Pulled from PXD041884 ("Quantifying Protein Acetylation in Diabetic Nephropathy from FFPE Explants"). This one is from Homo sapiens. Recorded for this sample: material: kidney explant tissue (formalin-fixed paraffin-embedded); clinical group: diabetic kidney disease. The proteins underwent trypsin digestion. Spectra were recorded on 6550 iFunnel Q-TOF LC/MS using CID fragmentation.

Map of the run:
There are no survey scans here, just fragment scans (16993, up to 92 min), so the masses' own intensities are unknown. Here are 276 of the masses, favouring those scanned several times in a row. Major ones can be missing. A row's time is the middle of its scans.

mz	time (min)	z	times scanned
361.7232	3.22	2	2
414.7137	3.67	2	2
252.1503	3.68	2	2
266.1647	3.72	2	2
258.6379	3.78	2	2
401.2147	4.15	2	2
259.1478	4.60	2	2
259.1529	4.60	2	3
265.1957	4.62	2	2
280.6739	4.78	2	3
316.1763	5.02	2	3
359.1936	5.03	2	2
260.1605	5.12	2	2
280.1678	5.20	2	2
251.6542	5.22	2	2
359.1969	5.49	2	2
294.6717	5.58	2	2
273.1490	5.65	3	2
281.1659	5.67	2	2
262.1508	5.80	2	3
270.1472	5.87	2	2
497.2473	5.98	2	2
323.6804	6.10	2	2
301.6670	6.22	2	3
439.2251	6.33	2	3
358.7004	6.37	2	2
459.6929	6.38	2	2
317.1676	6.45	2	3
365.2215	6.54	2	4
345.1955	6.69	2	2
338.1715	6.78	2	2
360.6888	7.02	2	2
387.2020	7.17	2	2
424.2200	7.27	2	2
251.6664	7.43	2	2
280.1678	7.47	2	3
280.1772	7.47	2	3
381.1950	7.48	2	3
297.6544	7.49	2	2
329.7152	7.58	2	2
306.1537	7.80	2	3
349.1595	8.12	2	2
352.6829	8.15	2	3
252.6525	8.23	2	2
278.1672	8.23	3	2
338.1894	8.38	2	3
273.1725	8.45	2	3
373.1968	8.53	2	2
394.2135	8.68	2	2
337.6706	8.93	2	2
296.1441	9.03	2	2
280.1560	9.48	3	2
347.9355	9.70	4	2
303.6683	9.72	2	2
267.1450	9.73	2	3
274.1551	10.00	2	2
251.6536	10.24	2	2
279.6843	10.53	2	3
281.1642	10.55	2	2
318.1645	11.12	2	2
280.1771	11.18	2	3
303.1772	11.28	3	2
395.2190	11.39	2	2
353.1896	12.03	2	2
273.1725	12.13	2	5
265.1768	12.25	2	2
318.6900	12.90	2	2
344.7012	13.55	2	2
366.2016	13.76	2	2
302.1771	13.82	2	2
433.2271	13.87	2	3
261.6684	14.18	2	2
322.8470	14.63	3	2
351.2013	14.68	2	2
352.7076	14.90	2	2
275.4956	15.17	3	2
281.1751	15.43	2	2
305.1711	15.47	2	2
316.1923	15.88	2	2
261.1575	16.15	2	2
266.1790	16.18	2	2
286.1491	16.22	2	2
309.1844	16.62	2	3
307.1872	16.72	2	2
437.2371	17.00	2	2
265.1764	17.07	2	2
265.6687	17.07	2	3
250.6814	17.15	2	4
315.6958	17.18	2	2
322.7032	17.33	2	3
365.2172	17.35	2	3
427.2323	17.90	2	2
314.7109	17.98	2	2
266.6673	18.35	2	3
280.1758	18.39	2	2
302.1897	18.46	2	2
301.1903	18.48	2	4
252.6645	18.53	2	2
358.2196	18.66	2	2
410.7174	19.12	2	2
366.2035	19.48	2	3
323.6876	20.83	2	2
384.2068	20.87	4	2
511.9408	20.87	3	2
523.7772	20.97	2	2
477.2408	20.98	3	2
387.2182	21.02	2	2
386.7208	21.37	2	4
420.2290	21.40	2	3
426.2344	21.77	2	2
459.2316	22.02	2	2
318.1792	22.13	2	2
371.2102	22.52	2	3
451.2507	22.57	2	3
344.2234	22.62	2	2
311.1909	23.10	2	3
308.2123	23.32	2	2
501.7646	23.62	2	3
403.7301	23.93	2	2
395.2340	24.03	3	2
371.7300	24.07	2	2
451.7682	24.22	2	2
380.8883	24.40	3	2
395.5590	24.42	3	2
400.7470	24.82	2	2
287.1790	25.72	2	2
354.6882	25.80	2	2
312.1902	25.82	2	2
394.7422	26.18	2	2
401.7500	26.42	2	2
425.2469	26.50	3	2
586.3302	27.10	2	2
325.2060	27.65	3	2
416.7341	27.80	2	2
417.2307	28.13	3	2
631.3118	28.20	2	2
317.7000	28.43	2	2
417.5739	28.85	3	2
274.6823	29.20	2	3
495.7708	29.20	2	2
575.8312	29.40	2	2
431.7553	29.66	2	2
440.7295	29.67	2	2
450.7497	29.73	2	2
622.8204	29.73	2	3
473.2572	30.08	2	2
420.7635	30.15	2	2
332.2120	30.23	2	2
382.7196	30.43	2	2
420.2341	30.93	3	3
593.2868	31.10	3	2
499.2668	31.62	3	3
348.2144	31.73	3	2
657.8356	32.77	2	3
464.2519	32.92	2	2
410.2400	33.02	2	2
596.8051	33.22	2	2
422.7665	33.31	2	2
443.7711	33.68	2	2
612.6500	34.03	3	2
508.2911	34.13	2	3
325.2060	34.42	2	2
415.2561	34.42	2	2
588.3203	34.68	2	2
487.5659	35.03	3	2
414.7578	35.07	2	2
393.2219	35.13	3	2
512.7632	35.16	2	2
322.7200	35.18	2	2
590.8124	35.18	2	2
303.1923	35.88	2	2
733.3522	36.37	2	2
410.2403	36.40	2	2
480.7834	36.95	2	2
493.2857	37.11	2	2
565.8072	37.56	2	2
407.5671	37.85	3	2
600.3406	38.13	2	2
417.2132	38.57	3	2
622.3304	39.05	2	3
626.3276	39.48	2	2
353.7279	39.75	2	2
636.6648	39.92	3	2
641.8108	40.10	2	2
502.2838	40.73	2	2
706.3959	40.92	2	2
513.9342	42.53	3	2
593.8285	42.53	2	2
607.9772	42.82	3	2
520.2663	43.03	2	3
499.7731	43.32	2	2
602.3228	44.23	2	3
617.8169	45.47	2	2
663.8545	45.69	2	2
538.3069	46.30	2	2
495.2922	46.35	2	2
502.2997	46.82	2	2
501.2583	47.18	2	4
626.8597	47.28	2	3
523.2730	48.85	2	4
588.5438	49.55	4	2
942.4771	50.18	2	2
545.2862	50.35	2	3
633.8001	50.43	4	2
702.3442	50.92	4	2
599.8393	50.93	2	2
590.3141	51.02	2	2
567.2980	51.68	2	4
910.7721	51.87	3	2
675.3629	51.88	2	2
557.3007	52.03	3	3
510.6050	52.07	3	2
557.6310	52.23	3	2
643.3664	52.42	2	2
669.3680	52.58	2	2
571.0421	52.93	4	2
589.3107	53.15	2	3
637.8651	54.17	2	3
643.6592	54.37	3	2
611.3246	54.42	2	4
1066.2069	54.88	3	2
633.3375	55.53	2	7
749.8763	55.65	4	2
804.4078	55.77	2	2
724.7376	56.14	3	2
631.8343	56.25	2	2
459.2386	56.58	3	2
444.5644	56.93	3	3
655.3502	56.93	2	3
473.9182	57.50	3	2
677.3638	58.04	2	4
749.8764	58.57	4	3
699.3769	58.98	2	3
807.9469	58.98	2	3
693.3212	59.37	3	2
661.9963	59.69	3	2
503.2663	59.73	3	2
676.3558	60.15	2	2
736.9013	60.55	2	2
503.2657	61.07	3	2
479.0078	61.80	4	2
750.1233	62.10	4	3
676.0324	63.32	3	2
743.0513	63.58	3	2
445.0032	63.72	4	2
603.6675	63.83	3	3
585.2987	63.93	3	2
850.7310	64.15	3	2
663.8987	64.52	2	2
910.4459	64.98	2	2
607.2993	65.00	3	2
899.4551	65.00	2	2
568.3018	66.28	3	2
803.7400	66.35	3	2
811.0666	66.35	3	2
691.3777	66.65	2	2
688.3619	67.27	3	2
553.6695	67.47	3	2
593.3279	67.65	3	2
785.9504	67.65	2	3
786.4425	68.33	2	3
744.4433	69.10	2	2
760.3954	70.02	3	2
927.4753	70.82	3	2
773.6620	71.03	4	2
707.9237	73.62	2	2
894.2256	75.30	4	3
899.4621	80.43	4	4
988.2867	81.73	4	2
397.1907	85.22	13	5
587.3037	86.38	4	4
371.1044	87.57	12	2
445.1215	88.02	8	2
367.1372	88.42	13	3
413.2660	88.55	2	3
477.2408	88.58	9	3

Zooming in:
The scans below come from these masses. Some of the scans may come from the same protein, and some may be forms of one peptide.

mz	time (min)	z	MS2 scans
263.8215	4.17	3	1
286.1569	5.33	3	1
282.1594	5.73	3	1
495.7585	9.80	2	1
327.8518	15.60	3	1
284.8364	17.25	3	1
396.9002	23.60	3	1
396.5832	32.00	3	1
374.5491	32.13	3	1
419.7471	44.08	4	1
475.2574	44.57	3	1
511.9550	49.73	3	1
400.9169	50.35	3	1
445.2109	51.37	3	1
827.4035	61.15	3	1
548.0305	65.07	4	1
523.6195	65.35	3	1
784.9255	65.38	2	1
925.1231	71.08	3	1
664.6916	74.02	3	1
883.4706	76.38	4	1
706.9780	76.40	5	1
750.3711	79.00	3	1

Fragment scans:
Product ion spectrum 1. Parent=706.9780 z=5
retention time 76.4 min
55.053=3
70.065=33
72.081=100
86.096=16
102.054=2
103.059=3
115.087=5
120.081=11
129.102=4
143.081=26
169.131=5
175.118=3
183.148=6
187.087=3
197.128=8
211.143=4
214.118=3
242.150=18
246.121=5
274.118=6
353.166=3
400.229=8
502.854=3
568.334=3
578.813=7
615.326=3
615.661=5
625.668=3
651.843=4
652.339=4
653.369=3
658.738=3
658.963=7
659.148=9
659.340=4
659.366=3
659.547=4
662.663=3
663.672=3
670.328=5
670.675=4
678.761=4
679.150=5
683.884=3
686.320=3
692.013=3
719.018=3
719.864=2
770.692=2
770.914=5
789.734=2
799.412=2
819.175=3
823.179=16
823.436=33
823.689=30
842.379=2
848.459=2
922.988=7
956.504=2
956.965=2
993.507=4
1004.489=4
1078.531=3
Ranked matches:
1. AAVPIVNLKDELLFPSWEALFSGSEGPLKPGAR with a sodium ion in place of a proton (+21.982 Da) (unlocalised), 35%
Labelled peaks: 72.081 = immonium V | 70.065 = immonium P | 143.081 = b2 | 242.150 = b3 | 86.096 = immonium L/I | 120.081 = immonium F | 197.128 = VP internal | 400.229 = y4 | 274.118 = SW internal | 183.148 = PI-CO internal | 246.121 = SW-CO internal | 115.087 = a2 | 211.143 = PI internal | 651.843 = y13++ | 1004.489 = y19++ | 719.018 = y20+++ | 175.118 = y1 | 214.118 = VN internal | 102.054 = immonium E

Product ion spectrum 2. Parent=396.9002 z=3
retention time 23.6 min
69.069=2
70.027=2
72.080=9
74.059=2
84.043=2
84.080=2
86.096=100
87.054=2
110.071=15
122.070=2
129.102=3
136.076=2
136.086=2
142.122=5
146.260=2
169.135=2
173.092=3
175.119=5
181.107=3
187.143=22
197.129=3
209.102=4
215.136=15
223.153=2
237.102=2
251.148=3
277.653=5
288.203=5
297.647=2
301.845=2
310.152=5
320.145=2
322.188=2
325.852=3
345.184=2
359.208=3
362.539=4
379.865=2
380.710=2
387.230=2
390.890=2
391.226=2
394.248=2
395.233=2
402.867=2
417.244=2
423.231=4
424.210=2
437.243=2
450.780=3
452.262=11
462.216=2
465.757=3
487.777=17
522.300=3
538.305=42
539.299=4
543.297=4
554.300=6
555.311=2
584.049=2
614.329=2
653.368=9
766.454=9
Ranked matches:
1. ITAHLVHELR, 99%
Labelled peaks: 86.096 = immonium L/I | 538.305 = y9++ | 187.143 = a2 | 487.777 = y8++ | 215.136 = b2 | 110.071 = immonium H | 452.262 = y7++ | 72.080 = immonium V | 766.454 = y6 | 653.368 = y5 | 554.300 = y4 | 288.203 = y2 | 175.119 = y1 | 277.653 = y4++ | 310.152 = TAH internal | 209.102 = AH internal | 423.231 = b4 | 197.129 = b2-H2O | 173.092 = TA internal | 181.107 = AH-CO internal | 251.148 = HL internal | 322.188 = AHL internal | 417.244 = y3 | 391.226 = p-NH3+++ | 390.890 = p-H2O+++ | 84.043 = immonium E-H2O | 223.153 = HL-CO internal | 74.059 = immonium T

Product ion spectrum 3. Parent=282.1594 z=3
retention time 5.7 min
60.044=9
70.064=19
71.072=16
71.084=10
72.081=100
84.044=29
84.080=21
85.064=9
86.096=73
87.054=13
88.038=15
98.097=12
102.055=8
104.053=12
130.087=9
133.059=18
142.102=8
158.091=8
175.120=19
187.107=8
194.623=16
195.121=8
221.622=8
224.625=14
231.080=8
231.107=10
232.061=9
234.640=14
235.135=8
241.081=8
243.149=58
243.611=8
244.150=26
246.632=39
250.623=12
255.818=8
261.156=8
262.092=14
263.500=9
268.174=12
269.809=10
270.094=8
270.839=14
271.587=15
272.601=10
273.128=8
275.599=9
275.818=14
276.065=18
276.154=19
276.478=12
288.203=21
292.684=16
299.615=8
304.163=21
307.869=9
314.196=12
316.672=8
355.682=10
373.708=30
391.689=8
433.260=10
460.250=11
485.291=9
Ranked matches:
1. LRDGVER, 95%
Labelled peaks: 72.081 = immonium V | 86.096 = immonium L/I | 84.044 = immonium E-H2O | 304.163 = y2 | 175.120 = y1 | 276.154 = p-H2O+++ | 88.038 = immonium D | 460.250 = y4 | 102.055 = immonium E | 221.622 = b4++ | 158.091 = y1-NH3

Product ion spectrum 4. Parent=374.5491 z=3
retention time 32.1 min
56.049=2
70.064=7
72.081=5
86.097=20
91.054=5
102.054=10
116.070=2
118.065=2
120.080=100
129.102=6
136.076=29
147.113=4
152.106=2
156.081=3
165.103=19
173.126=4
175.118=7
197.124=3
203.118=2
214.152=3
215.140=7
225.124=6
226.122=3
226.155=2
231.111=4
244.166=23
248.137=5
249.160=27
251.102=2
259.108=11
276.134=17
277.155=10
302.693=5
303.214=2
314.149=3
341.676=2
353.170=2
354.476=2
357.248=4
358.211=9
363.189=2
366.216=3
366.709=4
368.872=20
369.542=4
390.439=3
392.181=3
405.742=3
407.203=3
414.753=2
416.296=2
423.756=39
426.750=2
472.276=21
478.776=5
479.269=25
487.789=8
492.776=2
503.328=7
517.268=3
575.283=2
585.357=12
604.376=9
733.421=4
Ranked matches:
1. FQLETSLKR, 99%
Labelled peaks: 120.080 = immonium F | 423.756 = y7++ | 479.269 = y8-NH3++ | 86.097 = immonium L/I | 368.872 = p-NH3+++ | 276.134 = b2 | 259.108 = b2-NH3 | 102.054 = immonium E | 604.376 = y5 | 358.211 = y6-H2O++ | 487.789 = y8++ | 503.328 = y4 | 175.118 = y1 | 302.693 = y5++ | 478.776 = y8-H2O++ | 248.137 = a2 | 733.421 = y6 | 416.296 = y3 | 303.214 = y2 | 414.753 = y7-H2O++

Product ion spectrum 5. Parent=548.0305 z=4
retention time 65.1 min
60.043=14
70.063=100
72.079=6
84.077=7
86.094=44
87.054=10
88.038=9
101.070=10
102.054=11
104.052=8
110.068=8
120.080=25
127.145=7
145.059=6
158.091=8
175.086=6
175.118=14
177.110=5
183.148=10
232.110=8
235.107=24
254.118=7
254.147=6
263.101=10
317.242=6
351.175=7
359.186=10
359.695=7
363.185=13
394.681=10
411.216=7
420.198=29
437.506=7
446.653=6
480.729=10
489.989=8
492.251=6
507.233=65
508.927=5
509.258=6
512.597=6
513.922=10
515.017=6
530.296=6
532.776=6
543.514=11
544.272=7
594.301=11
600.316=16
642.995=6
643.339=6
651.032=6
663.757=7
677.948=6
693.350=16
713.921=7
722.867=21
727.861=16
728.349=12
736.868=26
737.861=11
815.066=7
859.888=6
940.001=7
Ranked matches: not identified

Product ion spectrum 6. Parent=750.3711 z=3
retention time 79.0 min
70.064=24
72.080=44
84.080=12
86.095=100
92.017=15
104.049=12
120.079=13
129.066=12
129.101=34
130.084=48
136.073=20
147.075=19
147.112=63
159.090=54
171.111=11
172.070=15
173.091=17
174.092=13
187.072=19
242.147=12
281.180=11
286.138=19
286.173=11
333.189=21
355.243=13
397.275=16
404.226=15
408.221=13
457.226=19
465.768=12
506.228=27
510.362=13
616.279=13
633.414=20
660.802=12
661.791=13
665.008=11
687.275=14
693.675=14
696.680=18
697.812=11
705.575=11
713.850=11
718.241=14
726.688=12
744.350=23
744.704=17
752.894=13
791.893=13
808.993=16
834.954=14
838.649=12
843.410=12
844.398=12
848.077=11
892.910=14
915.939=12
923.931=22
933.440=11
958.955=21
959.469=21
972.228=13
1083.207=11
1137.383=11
Ranked matches: unidentified

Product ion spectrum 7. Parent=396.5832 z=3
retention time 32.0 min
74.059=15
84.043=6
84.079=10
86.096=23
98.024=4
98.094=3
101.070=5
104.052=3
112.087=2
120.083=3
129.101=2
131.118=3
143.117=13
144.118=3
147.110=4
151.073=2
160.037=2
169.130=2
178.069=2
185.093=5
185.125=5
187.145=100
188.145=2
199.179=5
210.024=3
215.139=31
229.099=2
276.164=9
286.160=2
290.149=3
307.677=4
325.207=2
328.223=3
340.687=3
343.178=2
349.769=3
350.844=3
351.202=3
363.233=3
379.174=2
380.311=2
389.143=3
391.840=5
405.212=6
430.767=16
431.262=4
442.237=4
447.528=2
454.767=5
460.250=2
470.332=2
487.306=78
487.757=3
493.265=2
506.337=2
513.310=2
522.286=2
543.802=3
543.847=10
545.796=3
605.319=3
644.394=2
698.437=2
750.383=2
Ranked matches:
1. TLLIK(me)TVETR, 85%
Labelled peaks: 187.145 = a2 | 487.306 = y8++ | 215.139 = b2 | 86.096 = immonium L/I | 430.767 = y7++ | 74.059 = a1 | 543.847 = y9++ | 276.164 = y2 | 405.212 = y3 | 328.223 = b3 | 605.319 = y5 | 325.207 = y8+++ | 112.087 = immonium R-NH3 | 470.332 = LIK(me)T internal

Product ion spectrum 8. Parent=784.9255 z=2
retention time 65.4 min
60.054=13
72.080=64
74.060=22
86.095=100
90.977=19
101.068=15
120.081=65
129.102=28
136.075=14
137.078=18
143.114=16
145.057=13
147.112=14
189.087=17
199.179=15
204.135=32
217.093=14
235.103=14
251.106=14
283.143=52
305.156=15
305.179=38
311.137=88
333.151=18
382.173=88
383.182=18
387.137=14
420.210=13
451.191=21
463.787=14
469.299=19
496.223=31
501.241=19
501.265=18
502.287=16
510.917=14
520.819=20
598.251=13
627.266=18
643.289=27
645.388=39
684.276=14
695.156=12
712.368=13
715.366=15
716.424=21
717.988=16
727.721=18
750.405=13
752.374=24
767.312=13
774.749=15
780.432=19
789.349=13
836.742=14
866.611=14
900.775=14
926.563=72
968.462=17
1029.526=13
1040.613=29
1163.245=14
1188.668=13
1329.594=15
Ranked matches:
1. FYAFNPLAGGLLTGK, 99%
Labelled peaks: 86.095 = immonium L/I | 382.173 = b3 | 311.137 = b2 | 926.563 = y10 | 120.081 = immonium F | 283.143 = a2 | 645.388 = y7 | 305.179 = y3 | 204.135 = y2 | 1040.613 = y11 | 129.102 = y1-H2O | 643.289 = b5 | 74.060 = immonium T | 716.424 = y8 | 520.819 = y11++ | 333.151 = AFN internal | 463.787 = y10++ | 136.075 = immonium Y | 147.112 = y1

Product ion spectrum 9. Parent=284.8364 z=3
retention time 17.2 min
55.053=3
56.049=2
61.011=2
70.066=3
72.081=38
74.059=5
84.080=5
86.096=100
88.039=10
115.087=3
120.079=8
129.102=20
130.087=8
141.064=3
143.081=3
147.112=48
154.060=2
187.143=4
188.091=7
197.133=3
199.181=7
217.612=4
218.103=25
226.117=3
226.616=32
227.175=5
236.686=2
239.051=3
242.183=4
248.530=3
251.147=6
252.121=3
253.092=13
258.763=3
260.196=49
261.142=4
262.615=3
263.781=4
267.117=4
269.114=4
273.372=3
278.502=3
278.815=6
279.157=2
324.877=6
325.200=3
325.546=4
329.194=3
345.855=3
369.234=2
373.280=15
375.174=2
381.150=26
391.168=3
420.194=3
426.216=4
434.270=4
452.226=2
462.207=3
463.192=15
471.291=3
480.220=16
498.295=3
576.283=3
Ranked matches:
1. DHQVLIK, 98%
Labelled peaks: 86.096 = immonium L/I | 260.196 = y2 | 147.112 = y1 | 72.081 = immonium V | 381.150 = b3 | 129.102 = y1-H2O | 480.220 = b4 | 463.192 = b4-NH3 | 373.280 = y3 | 253.092 = b2 | 88.039 = a1 | 130.087 = y1-NH3 | 199.181 = LI-CO internal | 74.059 = y1++ | 84.080 = immonium K-NH3 | 227.175 = LI internal | 187.143 = y3++ | 576.283 = b5-NH3 | 462.207 = b4-H2O | 369.234 = y6++ | 279.157 = p-NH3+++ | 452.226 = a4

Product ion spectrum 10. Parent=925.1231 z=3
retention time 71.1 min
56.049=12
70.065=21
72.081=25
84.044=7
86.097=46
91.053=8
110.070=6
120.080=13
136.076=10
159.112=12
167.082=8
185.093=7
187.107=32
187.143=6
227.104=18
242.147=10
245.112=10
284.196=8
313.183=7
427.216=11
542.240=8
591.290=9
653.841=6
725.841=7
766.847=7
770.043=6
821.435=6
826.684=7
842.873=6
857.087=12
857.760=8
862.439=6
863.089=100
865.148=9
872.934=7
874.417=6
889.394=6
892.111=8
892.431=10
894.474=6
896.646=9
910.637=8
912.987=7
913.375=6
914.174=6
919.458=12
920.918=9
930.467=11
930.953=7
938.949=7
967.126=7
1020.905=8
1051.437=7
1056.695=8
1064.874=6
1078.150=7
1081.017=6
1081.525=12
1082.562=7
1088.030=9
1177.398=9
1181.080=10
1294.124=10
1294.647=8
Ranked matches: no reliable match

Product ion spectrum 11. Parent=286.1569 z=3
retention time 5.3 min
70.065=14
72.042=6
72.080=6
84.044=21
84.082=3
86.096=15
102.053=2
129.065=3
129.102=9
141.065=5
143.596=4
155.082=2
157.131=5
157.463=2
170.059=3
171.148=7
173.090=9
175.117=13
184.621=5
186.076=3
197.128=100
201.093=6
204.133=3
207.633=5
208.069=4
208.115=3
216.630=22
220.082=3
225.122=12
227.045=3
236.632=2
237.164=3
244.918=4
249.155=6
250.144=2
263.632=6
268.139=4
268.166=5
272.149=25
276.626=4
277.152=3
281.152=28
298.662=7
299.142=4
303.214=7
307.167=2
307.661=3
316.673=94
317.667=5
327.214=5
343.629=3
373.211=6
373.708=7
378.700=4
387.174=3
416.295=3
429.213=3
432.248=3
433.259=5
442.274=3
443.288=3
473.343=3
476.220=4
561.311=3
Ranked matches:
1. (pyro)-QLAEKER, 85%
Labelled peaks: 197.128 = a2 | 316.673 = y5++ | 281.152 = y4++ | 272.149 = y4-H2O++ | 216.630 = y3++ | 84.044 = a1 | 86.096 = immonium L/I | 175.117 = y1 | 225.122 = b2 | 373.211 = y6++ | 268.166 = a3 | 277.152 = b5++ | 208.115 = y3-NH3++ | 432.248 = y3 | 307.661 = y5-H2O++ | 102.053 = immonium E

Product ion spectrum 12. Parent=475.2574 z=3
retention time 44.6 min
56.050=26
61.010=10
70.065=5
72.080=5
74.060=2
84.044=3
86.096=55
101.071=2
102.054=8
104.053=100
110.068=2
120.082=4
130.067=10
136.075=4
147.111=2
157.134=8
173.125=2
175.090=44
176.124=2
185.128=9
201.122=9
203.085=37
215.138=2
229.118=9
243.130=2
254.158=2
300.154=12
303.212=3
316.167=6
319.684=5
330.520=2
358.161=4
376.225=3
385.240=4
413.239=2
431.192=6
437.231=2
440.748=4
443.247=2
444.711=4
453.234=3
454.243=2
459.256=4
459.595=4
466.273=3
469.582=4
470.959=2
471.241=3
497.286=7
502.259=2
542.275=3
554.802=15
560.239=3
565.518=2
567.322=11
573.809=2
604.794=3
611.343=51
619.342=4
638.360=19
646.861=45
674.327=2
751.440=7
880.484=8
Ranked matches:
1. MALDIEIATYRK, 99%
Labelled peaks: 104.053 = immonium M | 86.096 = immonium L/I | 611.343 = y10++ | 646.861 = y11++ | 175.090 = a2 | 203.085 = b2 | 638.360 = y5 | 554.802 = y9++ | 300.154 = ALD internal | 567.322 = y4 | 229.118 = LD internal | 201.122 = LD-CO internal | 185.128 = AL internal | 157.134 = AL-CO internal | 102.054 = immonium E | 880.484 = y7 | 497.286 = y8++ | 751.440 = y6 | 316.167 = b3 | 431.192 = b4 | 319.684 = y5++ | 469.582 = p-NH3+++ | 358.161 = DIE internal | 440.748 = y7++ | 136.075 = immonium Y | 466.273 = y3 | 303.212 = y2 | 84.044 = immonium E-H2O | 376.225 = y6++ | 471.241 = LDIE internal | 413.239 = ALDI internal | 147.111 = y1 | 74.060 = y1++

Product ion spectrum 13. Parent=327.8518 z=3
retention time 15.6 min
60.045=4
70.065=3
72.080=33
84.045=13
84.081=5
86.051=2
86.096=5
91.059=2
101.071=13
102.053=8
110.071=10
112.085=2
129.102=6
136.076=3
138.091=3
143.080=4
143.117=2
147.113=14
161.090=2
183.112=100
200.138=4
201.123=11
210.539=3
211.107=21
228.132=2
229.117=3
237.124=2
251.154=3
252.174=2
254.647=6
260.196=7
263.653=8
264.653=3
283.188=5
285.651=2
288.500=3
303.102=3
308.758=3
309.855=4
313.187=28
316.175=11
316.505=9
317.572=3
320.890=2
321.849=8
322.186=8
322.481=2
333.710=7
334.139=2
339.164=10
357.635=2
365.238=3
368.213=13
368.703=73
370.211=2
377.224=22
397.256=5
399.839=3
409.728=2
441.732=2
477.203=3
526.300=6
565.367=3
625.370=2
Ranked matches:
1. EVQVEHIK, 99%
Labelled peaks: 368.703 = y6-NH3++ | 72.080 = immonium V | 313.187 = y5++ | 211.107 = b2-H2O | 147.113 = y1 | 84.045 = immonium E-H2O | 368.213 = y6-H2O++ | 101.071 = immonium Q | 201.123 = a2 | 339.164 = b3-H2O | 110.071 = immonium H | 263.653 = y4++ | 322.186 = p-H2O+++ isotope | 321.849 = p-H2O+++ | 102.053 = a1 | 260.196 = y2 | 526.300 = y4 | 254.647 = y4-H2O++ | 129.102 = y1-H2O | 84.081 = immonium K-NH3 | 397.256 = y3 | 86.096 = immonium L/I | 200.138 = VQ-CO internal | 229.117 = b2 | 228.132 = VQ internal | 625.370 = y5

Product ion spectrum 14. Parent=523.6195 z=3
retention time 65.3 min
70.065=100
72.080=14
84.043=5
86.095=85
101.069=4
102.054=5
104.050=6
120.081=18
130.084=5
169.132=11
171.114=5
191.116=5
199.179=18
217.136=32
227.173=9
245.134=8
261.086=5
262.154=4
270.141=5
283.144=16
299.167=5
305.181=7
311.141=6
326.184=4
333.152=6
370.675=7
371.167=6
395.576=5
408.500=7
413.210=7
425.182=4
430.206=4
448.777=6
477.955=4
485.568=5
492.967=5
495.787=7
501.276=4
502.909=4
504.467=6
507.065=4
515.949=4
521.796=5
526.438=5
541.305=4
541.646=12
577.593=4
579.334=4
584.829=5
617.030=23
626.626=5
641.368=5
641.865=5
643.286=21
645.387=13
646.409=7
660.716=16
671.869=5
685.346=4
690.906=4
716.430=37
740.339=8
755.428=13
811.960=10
The same neutral mass as scan 8, in a different charge state and at about the same time. Shared peaks include that scan's b2, b5, y3, y7 and y8.
Ranked matches:
1. FYAFNPLAGGLLTGK, 90%
Labelled peaks: 70.065 = immonium P | 86.095 = immonium L/I | 716.430 = y8 | 643.286 = b5 | 199.179 = LL-CO internal | 120.081 = immonium F | 283.144 = a2 | 645.387 = y7 | 227.173 = LL internal | 740.339 = b6 | 305.181 = y3 | 311.141 = b2 | 130.084 = y1-NH3 | 171.114 = GL internal | 430.206 = AFNP internal

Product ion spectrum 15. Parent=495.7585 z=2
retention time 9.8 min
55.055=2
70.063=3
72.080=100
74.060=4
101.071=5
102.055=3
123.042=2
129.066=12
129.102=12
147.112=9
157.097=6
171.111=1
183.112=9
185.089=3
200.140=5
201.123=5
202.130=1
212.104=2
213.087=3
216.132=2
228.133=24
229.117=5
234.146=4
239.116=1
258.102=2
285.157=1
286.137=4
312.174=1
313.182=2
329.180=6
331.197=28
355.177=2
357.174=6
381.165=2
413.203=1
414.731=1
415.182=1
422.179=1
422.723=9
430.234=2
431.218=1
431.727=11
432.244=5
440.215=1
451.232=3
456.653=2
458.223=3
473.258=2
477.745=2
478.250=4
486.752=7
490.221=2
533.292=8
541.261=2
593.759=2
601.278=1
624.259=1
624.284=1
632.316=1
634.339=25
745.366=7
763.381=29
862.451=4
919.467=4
Ranked matches:
1. AGVETTTPSK, 99%
Labelled peaks: 72.080 = immonium V | 763.381 = y7 | 331.197 = y3 | 634.339 = y6 | 228.133 = b3 | 129.102 = y1-H2O | 129.066 = b2 | 431.727 = y8++ | 422.723 = y8-H2O++ | 147.112 = y1 | 533.292 = y5 | 486.752 = p-H2O++ | 745.366 = y7-H2O | 329.180 = a4 | 357.174 = b4 | 157.097 = GV internal | 200.140 = a3 | 201.123 = VE-CO internal | 229.117 = VE internal | 101.071 = a2 | 432.244 = y4 | 919.467 = y9 | 234.146 = y2 | 286.137 = GVE internal | 862.451 = y8 | 74.060 = immonium T | 458.223 = b5 | 185.089 = PS internal | 70.063 = immonium P | 451.232 = y9-H2O++ | 102.055 = immonium E | 313.182 = y3-H2O | 541.261 = b6-H2O | 216.132 = y2-H2O | 440.215 = b5-H2O

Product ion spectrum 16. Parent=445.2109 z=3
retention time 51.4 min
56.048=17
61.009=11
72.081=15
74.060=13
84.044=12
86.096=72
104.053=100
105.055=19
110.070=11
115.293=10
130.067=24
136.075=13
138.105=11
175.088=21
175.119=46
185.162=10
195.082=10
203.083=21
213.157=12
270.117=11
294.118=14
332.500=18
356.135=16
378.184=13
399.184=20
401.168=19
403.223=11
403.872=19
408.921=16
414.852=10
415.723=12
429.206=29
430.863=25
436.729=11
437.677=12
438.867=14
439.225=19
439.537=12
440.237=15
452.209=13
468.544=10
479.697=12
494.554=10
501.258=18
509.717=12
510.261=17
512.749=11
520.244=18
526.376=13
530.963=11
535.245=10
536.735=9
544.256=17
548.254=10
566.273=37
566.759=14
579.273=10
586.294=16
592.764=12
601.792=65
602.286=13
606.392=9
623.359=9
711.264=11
Against scan 12, the neutral mass is about 90.14 Da lighter. The peaks in common include that scan's b2. Shifted by that mass, divided by the ion's charge: that scan's y8++ to 452.209 (y7++ here), y10++ to 566.273 (y9++ here), y11++ to 601.792 (y10++ here).
Ranked matches:
1. MALDIEIATYR with a calcium ion in place of two protons (+37.947 Da); the site is not settled, 90%
Labelled peaks: 104.053 = immonium M | 86.096 = immonium L/I | 601.792 = y10++ | 175.119 = y1 | 566.273 = y9++ | 203.083 = b2 | 175.088 = a2 | 105.055 = immonium M isotope | 439.225 = y3 | 510.261 = y4 | 452.209 = y7++ | 74.060 = immonium T | 136.075 = immonium Y | 439.537 = p-NH3+++ | 509.717 = y8++ | 711.264 = b6 | 623.359 = y5

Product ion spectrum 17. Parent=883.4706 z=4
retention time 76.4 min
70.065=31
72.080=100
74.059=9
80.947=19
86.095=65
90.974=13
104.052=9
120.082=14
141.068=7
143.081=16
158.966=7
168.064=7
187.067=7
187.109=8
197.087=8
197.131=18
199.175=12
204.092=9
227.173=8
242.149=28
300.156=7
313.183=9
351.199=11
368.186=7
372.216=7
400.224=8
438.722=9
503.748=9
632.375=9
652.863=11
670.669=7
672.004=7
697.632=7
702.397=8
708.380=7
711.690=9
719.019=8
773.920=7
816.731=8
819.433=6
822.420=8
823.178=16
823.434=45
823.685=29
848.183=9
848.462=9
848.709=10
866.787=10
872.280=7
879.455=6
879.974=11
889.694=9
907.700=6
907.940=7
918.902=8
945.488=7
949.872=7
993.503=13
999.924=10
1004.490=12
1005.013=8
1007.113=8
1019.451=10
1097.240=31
Ranked matches:
1. AAVPIVNLKDELLFPSWEALFSGSEGPLKPGAR with a sodium ion in place of a proton (+21.982 Da) (unlocalised), 25%
Labelled peaks: 72.080 = immonium V | 86.095 = immonium L/I | 823.434 = y30++++ isotope | 70.065 = immonium P | 1097.240 = y30+++ | 823.685 = y30++++ 2nd isotope | 242.149 = b3 | 143.081 = b2 | 823.178 = y30++++ | 120.082 = immonium F | 1004.490 = y19++ | 632.375 = b12++ | 400.224 = y4 | 719.019 = y20+++ | 708.380 = y14++

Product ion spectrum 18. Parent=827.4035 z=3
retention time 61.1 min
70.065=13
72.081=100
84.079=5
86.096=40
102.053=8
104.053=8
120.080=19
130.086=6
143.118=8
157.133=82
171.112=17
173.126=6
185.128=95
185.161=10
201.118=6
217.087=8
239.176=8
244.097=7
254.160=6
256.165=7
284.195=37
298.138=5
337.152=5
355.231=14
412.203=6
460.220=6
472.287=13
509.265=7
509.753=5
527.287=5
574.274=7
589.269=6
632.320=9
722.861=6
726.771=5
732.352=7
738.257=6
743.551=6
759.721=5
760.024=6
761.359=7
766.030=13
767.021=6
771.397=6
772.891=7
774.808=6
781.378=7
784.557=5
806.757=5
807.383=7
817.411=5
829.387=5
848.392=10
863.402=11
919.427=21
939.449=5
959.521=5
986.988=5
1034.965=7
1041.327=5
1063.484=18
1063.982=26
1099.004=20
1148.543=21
Ranked matches:
1. AIVAGDEVIQEVDTVASEC(cam)PSLR with a sodium ion in place of a proton (+21.982 Da) (unlocalised), 90%
Labelled peaks: 72.081 = immonium V | 185.128 = b2 | 157.133 = a2 | 86.096 = immonium L/I | 284.195 = b3 | 1063.982 = y19++ isotope | 919.427 = y8 | 1148.543 = y21++ | 1099.004 = y20++ | 1063.484 = y19++ | 171.112 = VA internal | 355.231 = b4 | 472.287 = y4 | 766.030 = y21+++ | 70.065 = immonium P | 863.402 = y15++ | 848.392 = y7 | 632.320 = y5 | 143.118 = VA-CO internal | 1034.965 = y18++ | 509.265 = b6-H2O | 761.359 = y6 | 460.220 = y8++ | 527.287 = b6 | 509.753 = y9++

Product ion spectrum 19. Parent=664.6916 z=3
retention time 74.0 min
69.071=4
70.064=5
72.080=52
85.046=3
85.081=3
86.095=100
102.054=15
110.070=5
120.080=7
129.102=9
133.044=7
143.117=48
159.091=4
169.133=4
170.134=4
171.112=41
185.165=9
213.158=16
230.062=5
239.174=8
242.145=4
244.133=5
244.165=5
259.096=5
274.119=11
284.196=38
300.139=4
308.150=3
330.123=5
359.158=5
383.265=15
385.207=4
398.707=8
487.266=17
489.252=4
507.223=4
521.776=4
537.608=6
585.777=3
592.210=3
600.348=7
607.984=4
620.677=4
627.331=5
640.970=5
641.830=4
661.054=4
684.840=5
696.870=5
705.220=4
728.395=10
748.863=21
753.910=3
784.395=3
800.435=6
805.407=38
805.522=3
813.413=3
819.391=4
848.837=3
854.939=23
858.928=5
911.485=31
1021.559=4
Ranked matches:
1. AVIVIQDIFGWQLPNTR, carrying a sodium ion in place of a proton (+21.982 Da) at an undetermined site, 90%
Labelled peaks: 86.095 = immonium L/I | 72.080 = immonium V | 143.117 = a2 | 171.112 = b2 | 805.407 = y13++ | 284.196 = b3 | 911.485 = y15++ | 854.939 = y14++ | 748.863 = y12++ | 487.266 = y4 | 213.158 = VI internal | 383.265 = b4 | 728.395 = y6 | 185.165 = VI-CO internal | 600.348 = y5 | 120.080 = immonium F | 684.840 = y11++ | 70.064 = immonium P | 244.133 = y4++ | 159.091 = immonium W | 1021.559 = b9

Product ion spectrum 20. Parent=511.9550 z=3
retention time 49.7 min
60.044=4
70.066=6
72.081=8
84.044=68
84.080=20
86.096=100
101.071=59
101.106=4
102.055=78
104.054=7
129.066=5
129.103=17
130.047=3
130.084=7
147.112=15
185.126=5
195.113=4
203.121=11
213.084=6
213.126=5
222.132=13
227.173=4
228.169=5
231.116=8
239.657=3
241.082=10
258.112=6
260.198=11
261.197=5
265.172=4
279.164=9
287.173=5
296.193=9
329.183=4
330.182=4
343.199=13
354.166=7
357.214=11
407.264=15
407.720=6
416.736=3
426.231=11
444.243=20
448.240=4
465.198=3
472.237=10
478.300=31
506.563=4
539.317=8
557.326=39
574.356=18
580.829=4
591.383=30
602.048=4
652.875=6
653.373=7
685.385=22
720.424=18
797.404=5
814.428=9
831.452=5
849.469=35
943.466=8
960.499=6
Ranked matches:
1. KVESLQEEIAFLK, 99%
Labelled peaks: 86.096 = immonium L/I | 102.055 = immonium E | 84.044 = immonium E-H2O | 101.071 = immonium Q | 557.326 = b5 | 849.469 = y7 | 478.300 = y4 | 591.383 = y5 | 685.385 = b6 | 84.080 = immonium K-NH3 | 444.243 = b4 | 574.356 = y5-NH3 | 720.424 = y6 | 129.103 = y1-H2O | 407.264 = y3 | 147.112 = y1 | 343.199 = b6++ | 260.198 = y2 | 357.214 = b3 | 426.231 = b4-H2O | 472.237 = b8++ | 279.164 = b5++ | 296.193 = y5++ | 814.428 = b7 | 943.466 = b8 | 72.081 = immonium V | 539.317 = b5-H2O | 130.084 = y1-NH3 | 407.720 = b7++ | 960.499 = y8-NH3 | 228.169 = b2 | 831.452 = y7-H2O | 185.126 = IA internal | 797.404 = b7-NH3 | 329.183 = SLQ internal | 101.106 = a1 | 60.044 = immonium S | 239.657 = y4++

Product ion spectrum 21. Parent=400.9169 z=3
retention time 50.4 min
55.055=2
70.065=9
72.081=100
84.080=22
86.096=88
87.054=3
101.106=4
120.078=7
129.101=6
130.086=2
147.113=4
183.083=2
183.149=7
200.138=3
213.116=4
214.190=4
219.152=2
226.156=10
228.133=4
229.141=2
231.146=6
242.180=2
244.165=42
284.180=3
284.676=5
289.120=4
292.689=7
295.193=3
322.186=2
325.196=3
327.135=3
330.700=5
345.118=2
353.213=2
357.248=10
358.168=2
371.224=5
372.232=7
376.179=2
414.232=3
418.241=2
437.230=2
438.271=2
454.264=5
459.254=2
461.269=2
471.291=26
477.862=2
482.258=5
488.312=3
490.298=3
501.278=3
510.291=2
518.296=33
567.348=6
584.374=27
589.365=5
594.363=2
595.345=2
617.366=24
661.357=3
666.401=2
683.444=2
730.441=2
Ranked matches:
1. KIEFVLNLPK, 99%
Labelled peaks: 72.081 = immonium V | 86.096 = immonium L/I | 244.165 = y2 | 518.296 = b4 | 584.374 = y5 | 471.291 = y4 | 617.366 = b5 | 84.080 = immonium K-NH3 | 226.156 = y2-H2O | 357.248 = y3 | 70.065 = immonium P | 120.078 = immonium F | 292.689 = y5++ | 129.101 = y1-H2O | 567.348 = y5-NH3 | 371.224 = b3 | 454.264 = y4-NH3 | 589.365 = a5 | 214.190 = a2 | 147.113 = y1 | 228.133 = LN internal | 101.106 = a1 | 200.138 = LN-CO internal | 490.298 = a4 | 501.278 = b4-NH3 | 414.232 = b7-NH3++ | 87.054 = immonium N | 284.180 = y5-NH3++ | 130.086 = y1-NH3 | 438.271 = LNLP internal | 730.441 = b6 | 683.444 = y6 | 353.213 = b3-H2O

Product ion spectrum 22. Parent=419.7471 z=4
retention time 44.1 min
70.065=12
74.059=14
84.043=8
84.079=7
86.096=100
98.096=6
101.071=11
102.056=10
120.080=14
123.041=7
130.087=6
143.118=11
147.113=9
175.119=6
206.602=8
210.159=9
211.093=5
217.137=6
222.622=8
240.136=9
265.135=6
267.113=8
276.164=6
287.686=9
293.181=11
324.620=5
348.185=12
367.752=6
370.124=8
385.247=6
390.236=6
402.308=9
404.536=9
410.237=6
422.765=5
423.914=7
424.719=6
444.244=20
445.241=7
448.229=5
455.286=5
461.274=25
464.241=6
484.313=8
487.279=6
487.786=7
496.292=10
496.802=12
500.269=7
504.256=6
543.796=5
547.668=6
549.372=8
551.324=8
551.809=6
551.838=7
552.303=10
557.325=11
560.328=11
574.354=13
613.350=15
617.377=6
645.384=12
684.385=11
Ranked matches: not identified

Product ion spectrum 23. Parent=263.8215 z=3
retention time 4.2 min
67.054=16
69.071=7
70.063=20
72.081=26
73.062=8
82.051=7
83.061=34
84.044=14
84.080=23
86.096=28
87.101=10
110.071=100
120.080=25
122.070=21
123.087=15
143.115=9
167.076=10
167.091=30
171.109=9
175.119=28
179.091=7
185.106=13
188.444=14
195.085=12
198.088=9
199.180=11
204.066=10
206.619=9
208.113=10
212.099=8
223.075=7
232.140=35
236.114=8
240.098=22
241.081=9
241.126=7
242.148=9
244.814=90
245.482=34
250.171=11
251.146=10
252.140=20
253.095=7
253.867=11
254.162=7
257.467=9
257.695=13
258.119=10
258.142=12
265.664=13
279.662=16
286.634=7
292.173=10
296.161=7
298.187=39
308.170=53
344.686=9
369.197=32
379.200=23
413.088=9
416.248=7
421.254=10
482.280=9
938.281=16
Ranked matches:
1. GHLIHGR, 98%
Labelled peaks: 110.071 = immonium H | 244.814 = y6+++ | 308.170 = b3 | 298.187 = y5++ | 232.140 = y2 | 369.197 = y3 | 167.091 = a2 | 86.096 = immonium L/I | 175.119 = y1 | 279.662 = b5++ | 185.106 = y3++ | 258.142 = p-NH3+++ | 195.085 = b2 | 421.254 = b4 | 482.280 = y4

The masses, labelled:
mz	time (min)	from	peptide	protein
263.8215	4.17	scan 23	GHLIHGR	ASAH1
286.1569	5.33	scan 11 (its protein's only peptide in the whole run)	(pyro)-QLAEKER	HOOK1 (rests on one peptide)
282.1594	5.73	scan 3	LRDGVER	EMILIN1
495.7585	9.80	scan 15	AGVETTTPSK	IGLC2 (or a close relative)
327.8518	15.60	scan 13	EVQVEHIK	CMBL
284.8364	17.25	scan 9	DHQVLIK	CRYZ
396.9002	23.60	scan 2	ITAHLVHELR	ACAA2
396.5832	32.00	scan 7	TLLIK(me)TVETR	VIM
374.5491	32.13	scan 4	FQLETSLKR	AKR7A3
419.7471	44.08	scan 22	unlabelled	-
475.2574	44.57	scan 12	MALDIEIATYRK	VIM (or a close relative)
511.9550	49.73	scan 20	KVESLQEEIAFLK	VIM
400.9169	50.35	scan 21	KIEFVLNLPK	ACSM2B (or a close relative)
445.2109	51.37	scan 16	MALDIEIATYR and a calcium ion in place of two protons (+37.947 Da), position not fixed by the fragments	VIM (or a close relative)
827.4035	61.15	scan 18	AIVAGDEVIQEVDTVASEC(cam)PSLR, carrying a sodium ion in place of a proton (+21.982 Da) at an undetermined site	ACSM2B (or a close relative)
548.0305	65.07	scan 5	unlabelled	-
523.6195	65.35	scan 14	FYAFNPLAGGLLTGK	AKR7A3
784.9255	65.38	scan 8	FYAFNPLAGGLLTGK	AKR7A3
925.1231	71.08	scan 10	unlabelled	-
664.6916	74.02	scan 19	AVIVIQDIFGWQLPNTR plus a sodium ion in place of a proton (+21.982 Da), site not determined	CMBL
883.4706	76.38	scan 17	AAVPIVNLKDELLFPSWEALFSGSEGPLKPGAR + a sodium ion in place of a proton (+21.982 Da) (site open) (only a guess)	COL18A1, if the peptide is right
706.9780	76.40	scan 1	AAVPIVNLKDELLFPSWEALFSGSEGPLKPGAR plus a sodium ion in place of a proton (+21.982 Da), site not determined (only a guess)	COL18A1, if the peptide is right
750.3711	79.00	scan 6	unlabelled	-

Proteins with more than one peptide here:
- Scans 4, 8 and 14: 2 peptides of Aldo-keto reductase family 7 member A3 (AKR7A3, O95154). These scans cover residues 93-101 and 194-208 of its 331 residues.
- Scans 7, 12, 16 and 20: 4 peptides of Vimentin (VIM, P08670). These scans cover residues 223-235, 391-402 and 441-450 of its 466 residues. 2 of the peptides could also come from a close relative.
- Scans 13 and 19: 2 peptides of Carboxymethylenebutenolidase homolog (CMBL, Q96DG6). These scans cover residues 24-31 and 44-60 of its 245 residues.
- Scans 18 and 21: 2 peptides of Acyl-coenzyme A synthetase ACSM2B, mitochondrial (ACSM2B, Q68CK6). These scans cover residues 156-178 and 543-552 of its 577 residues. Each could also come from a close relative.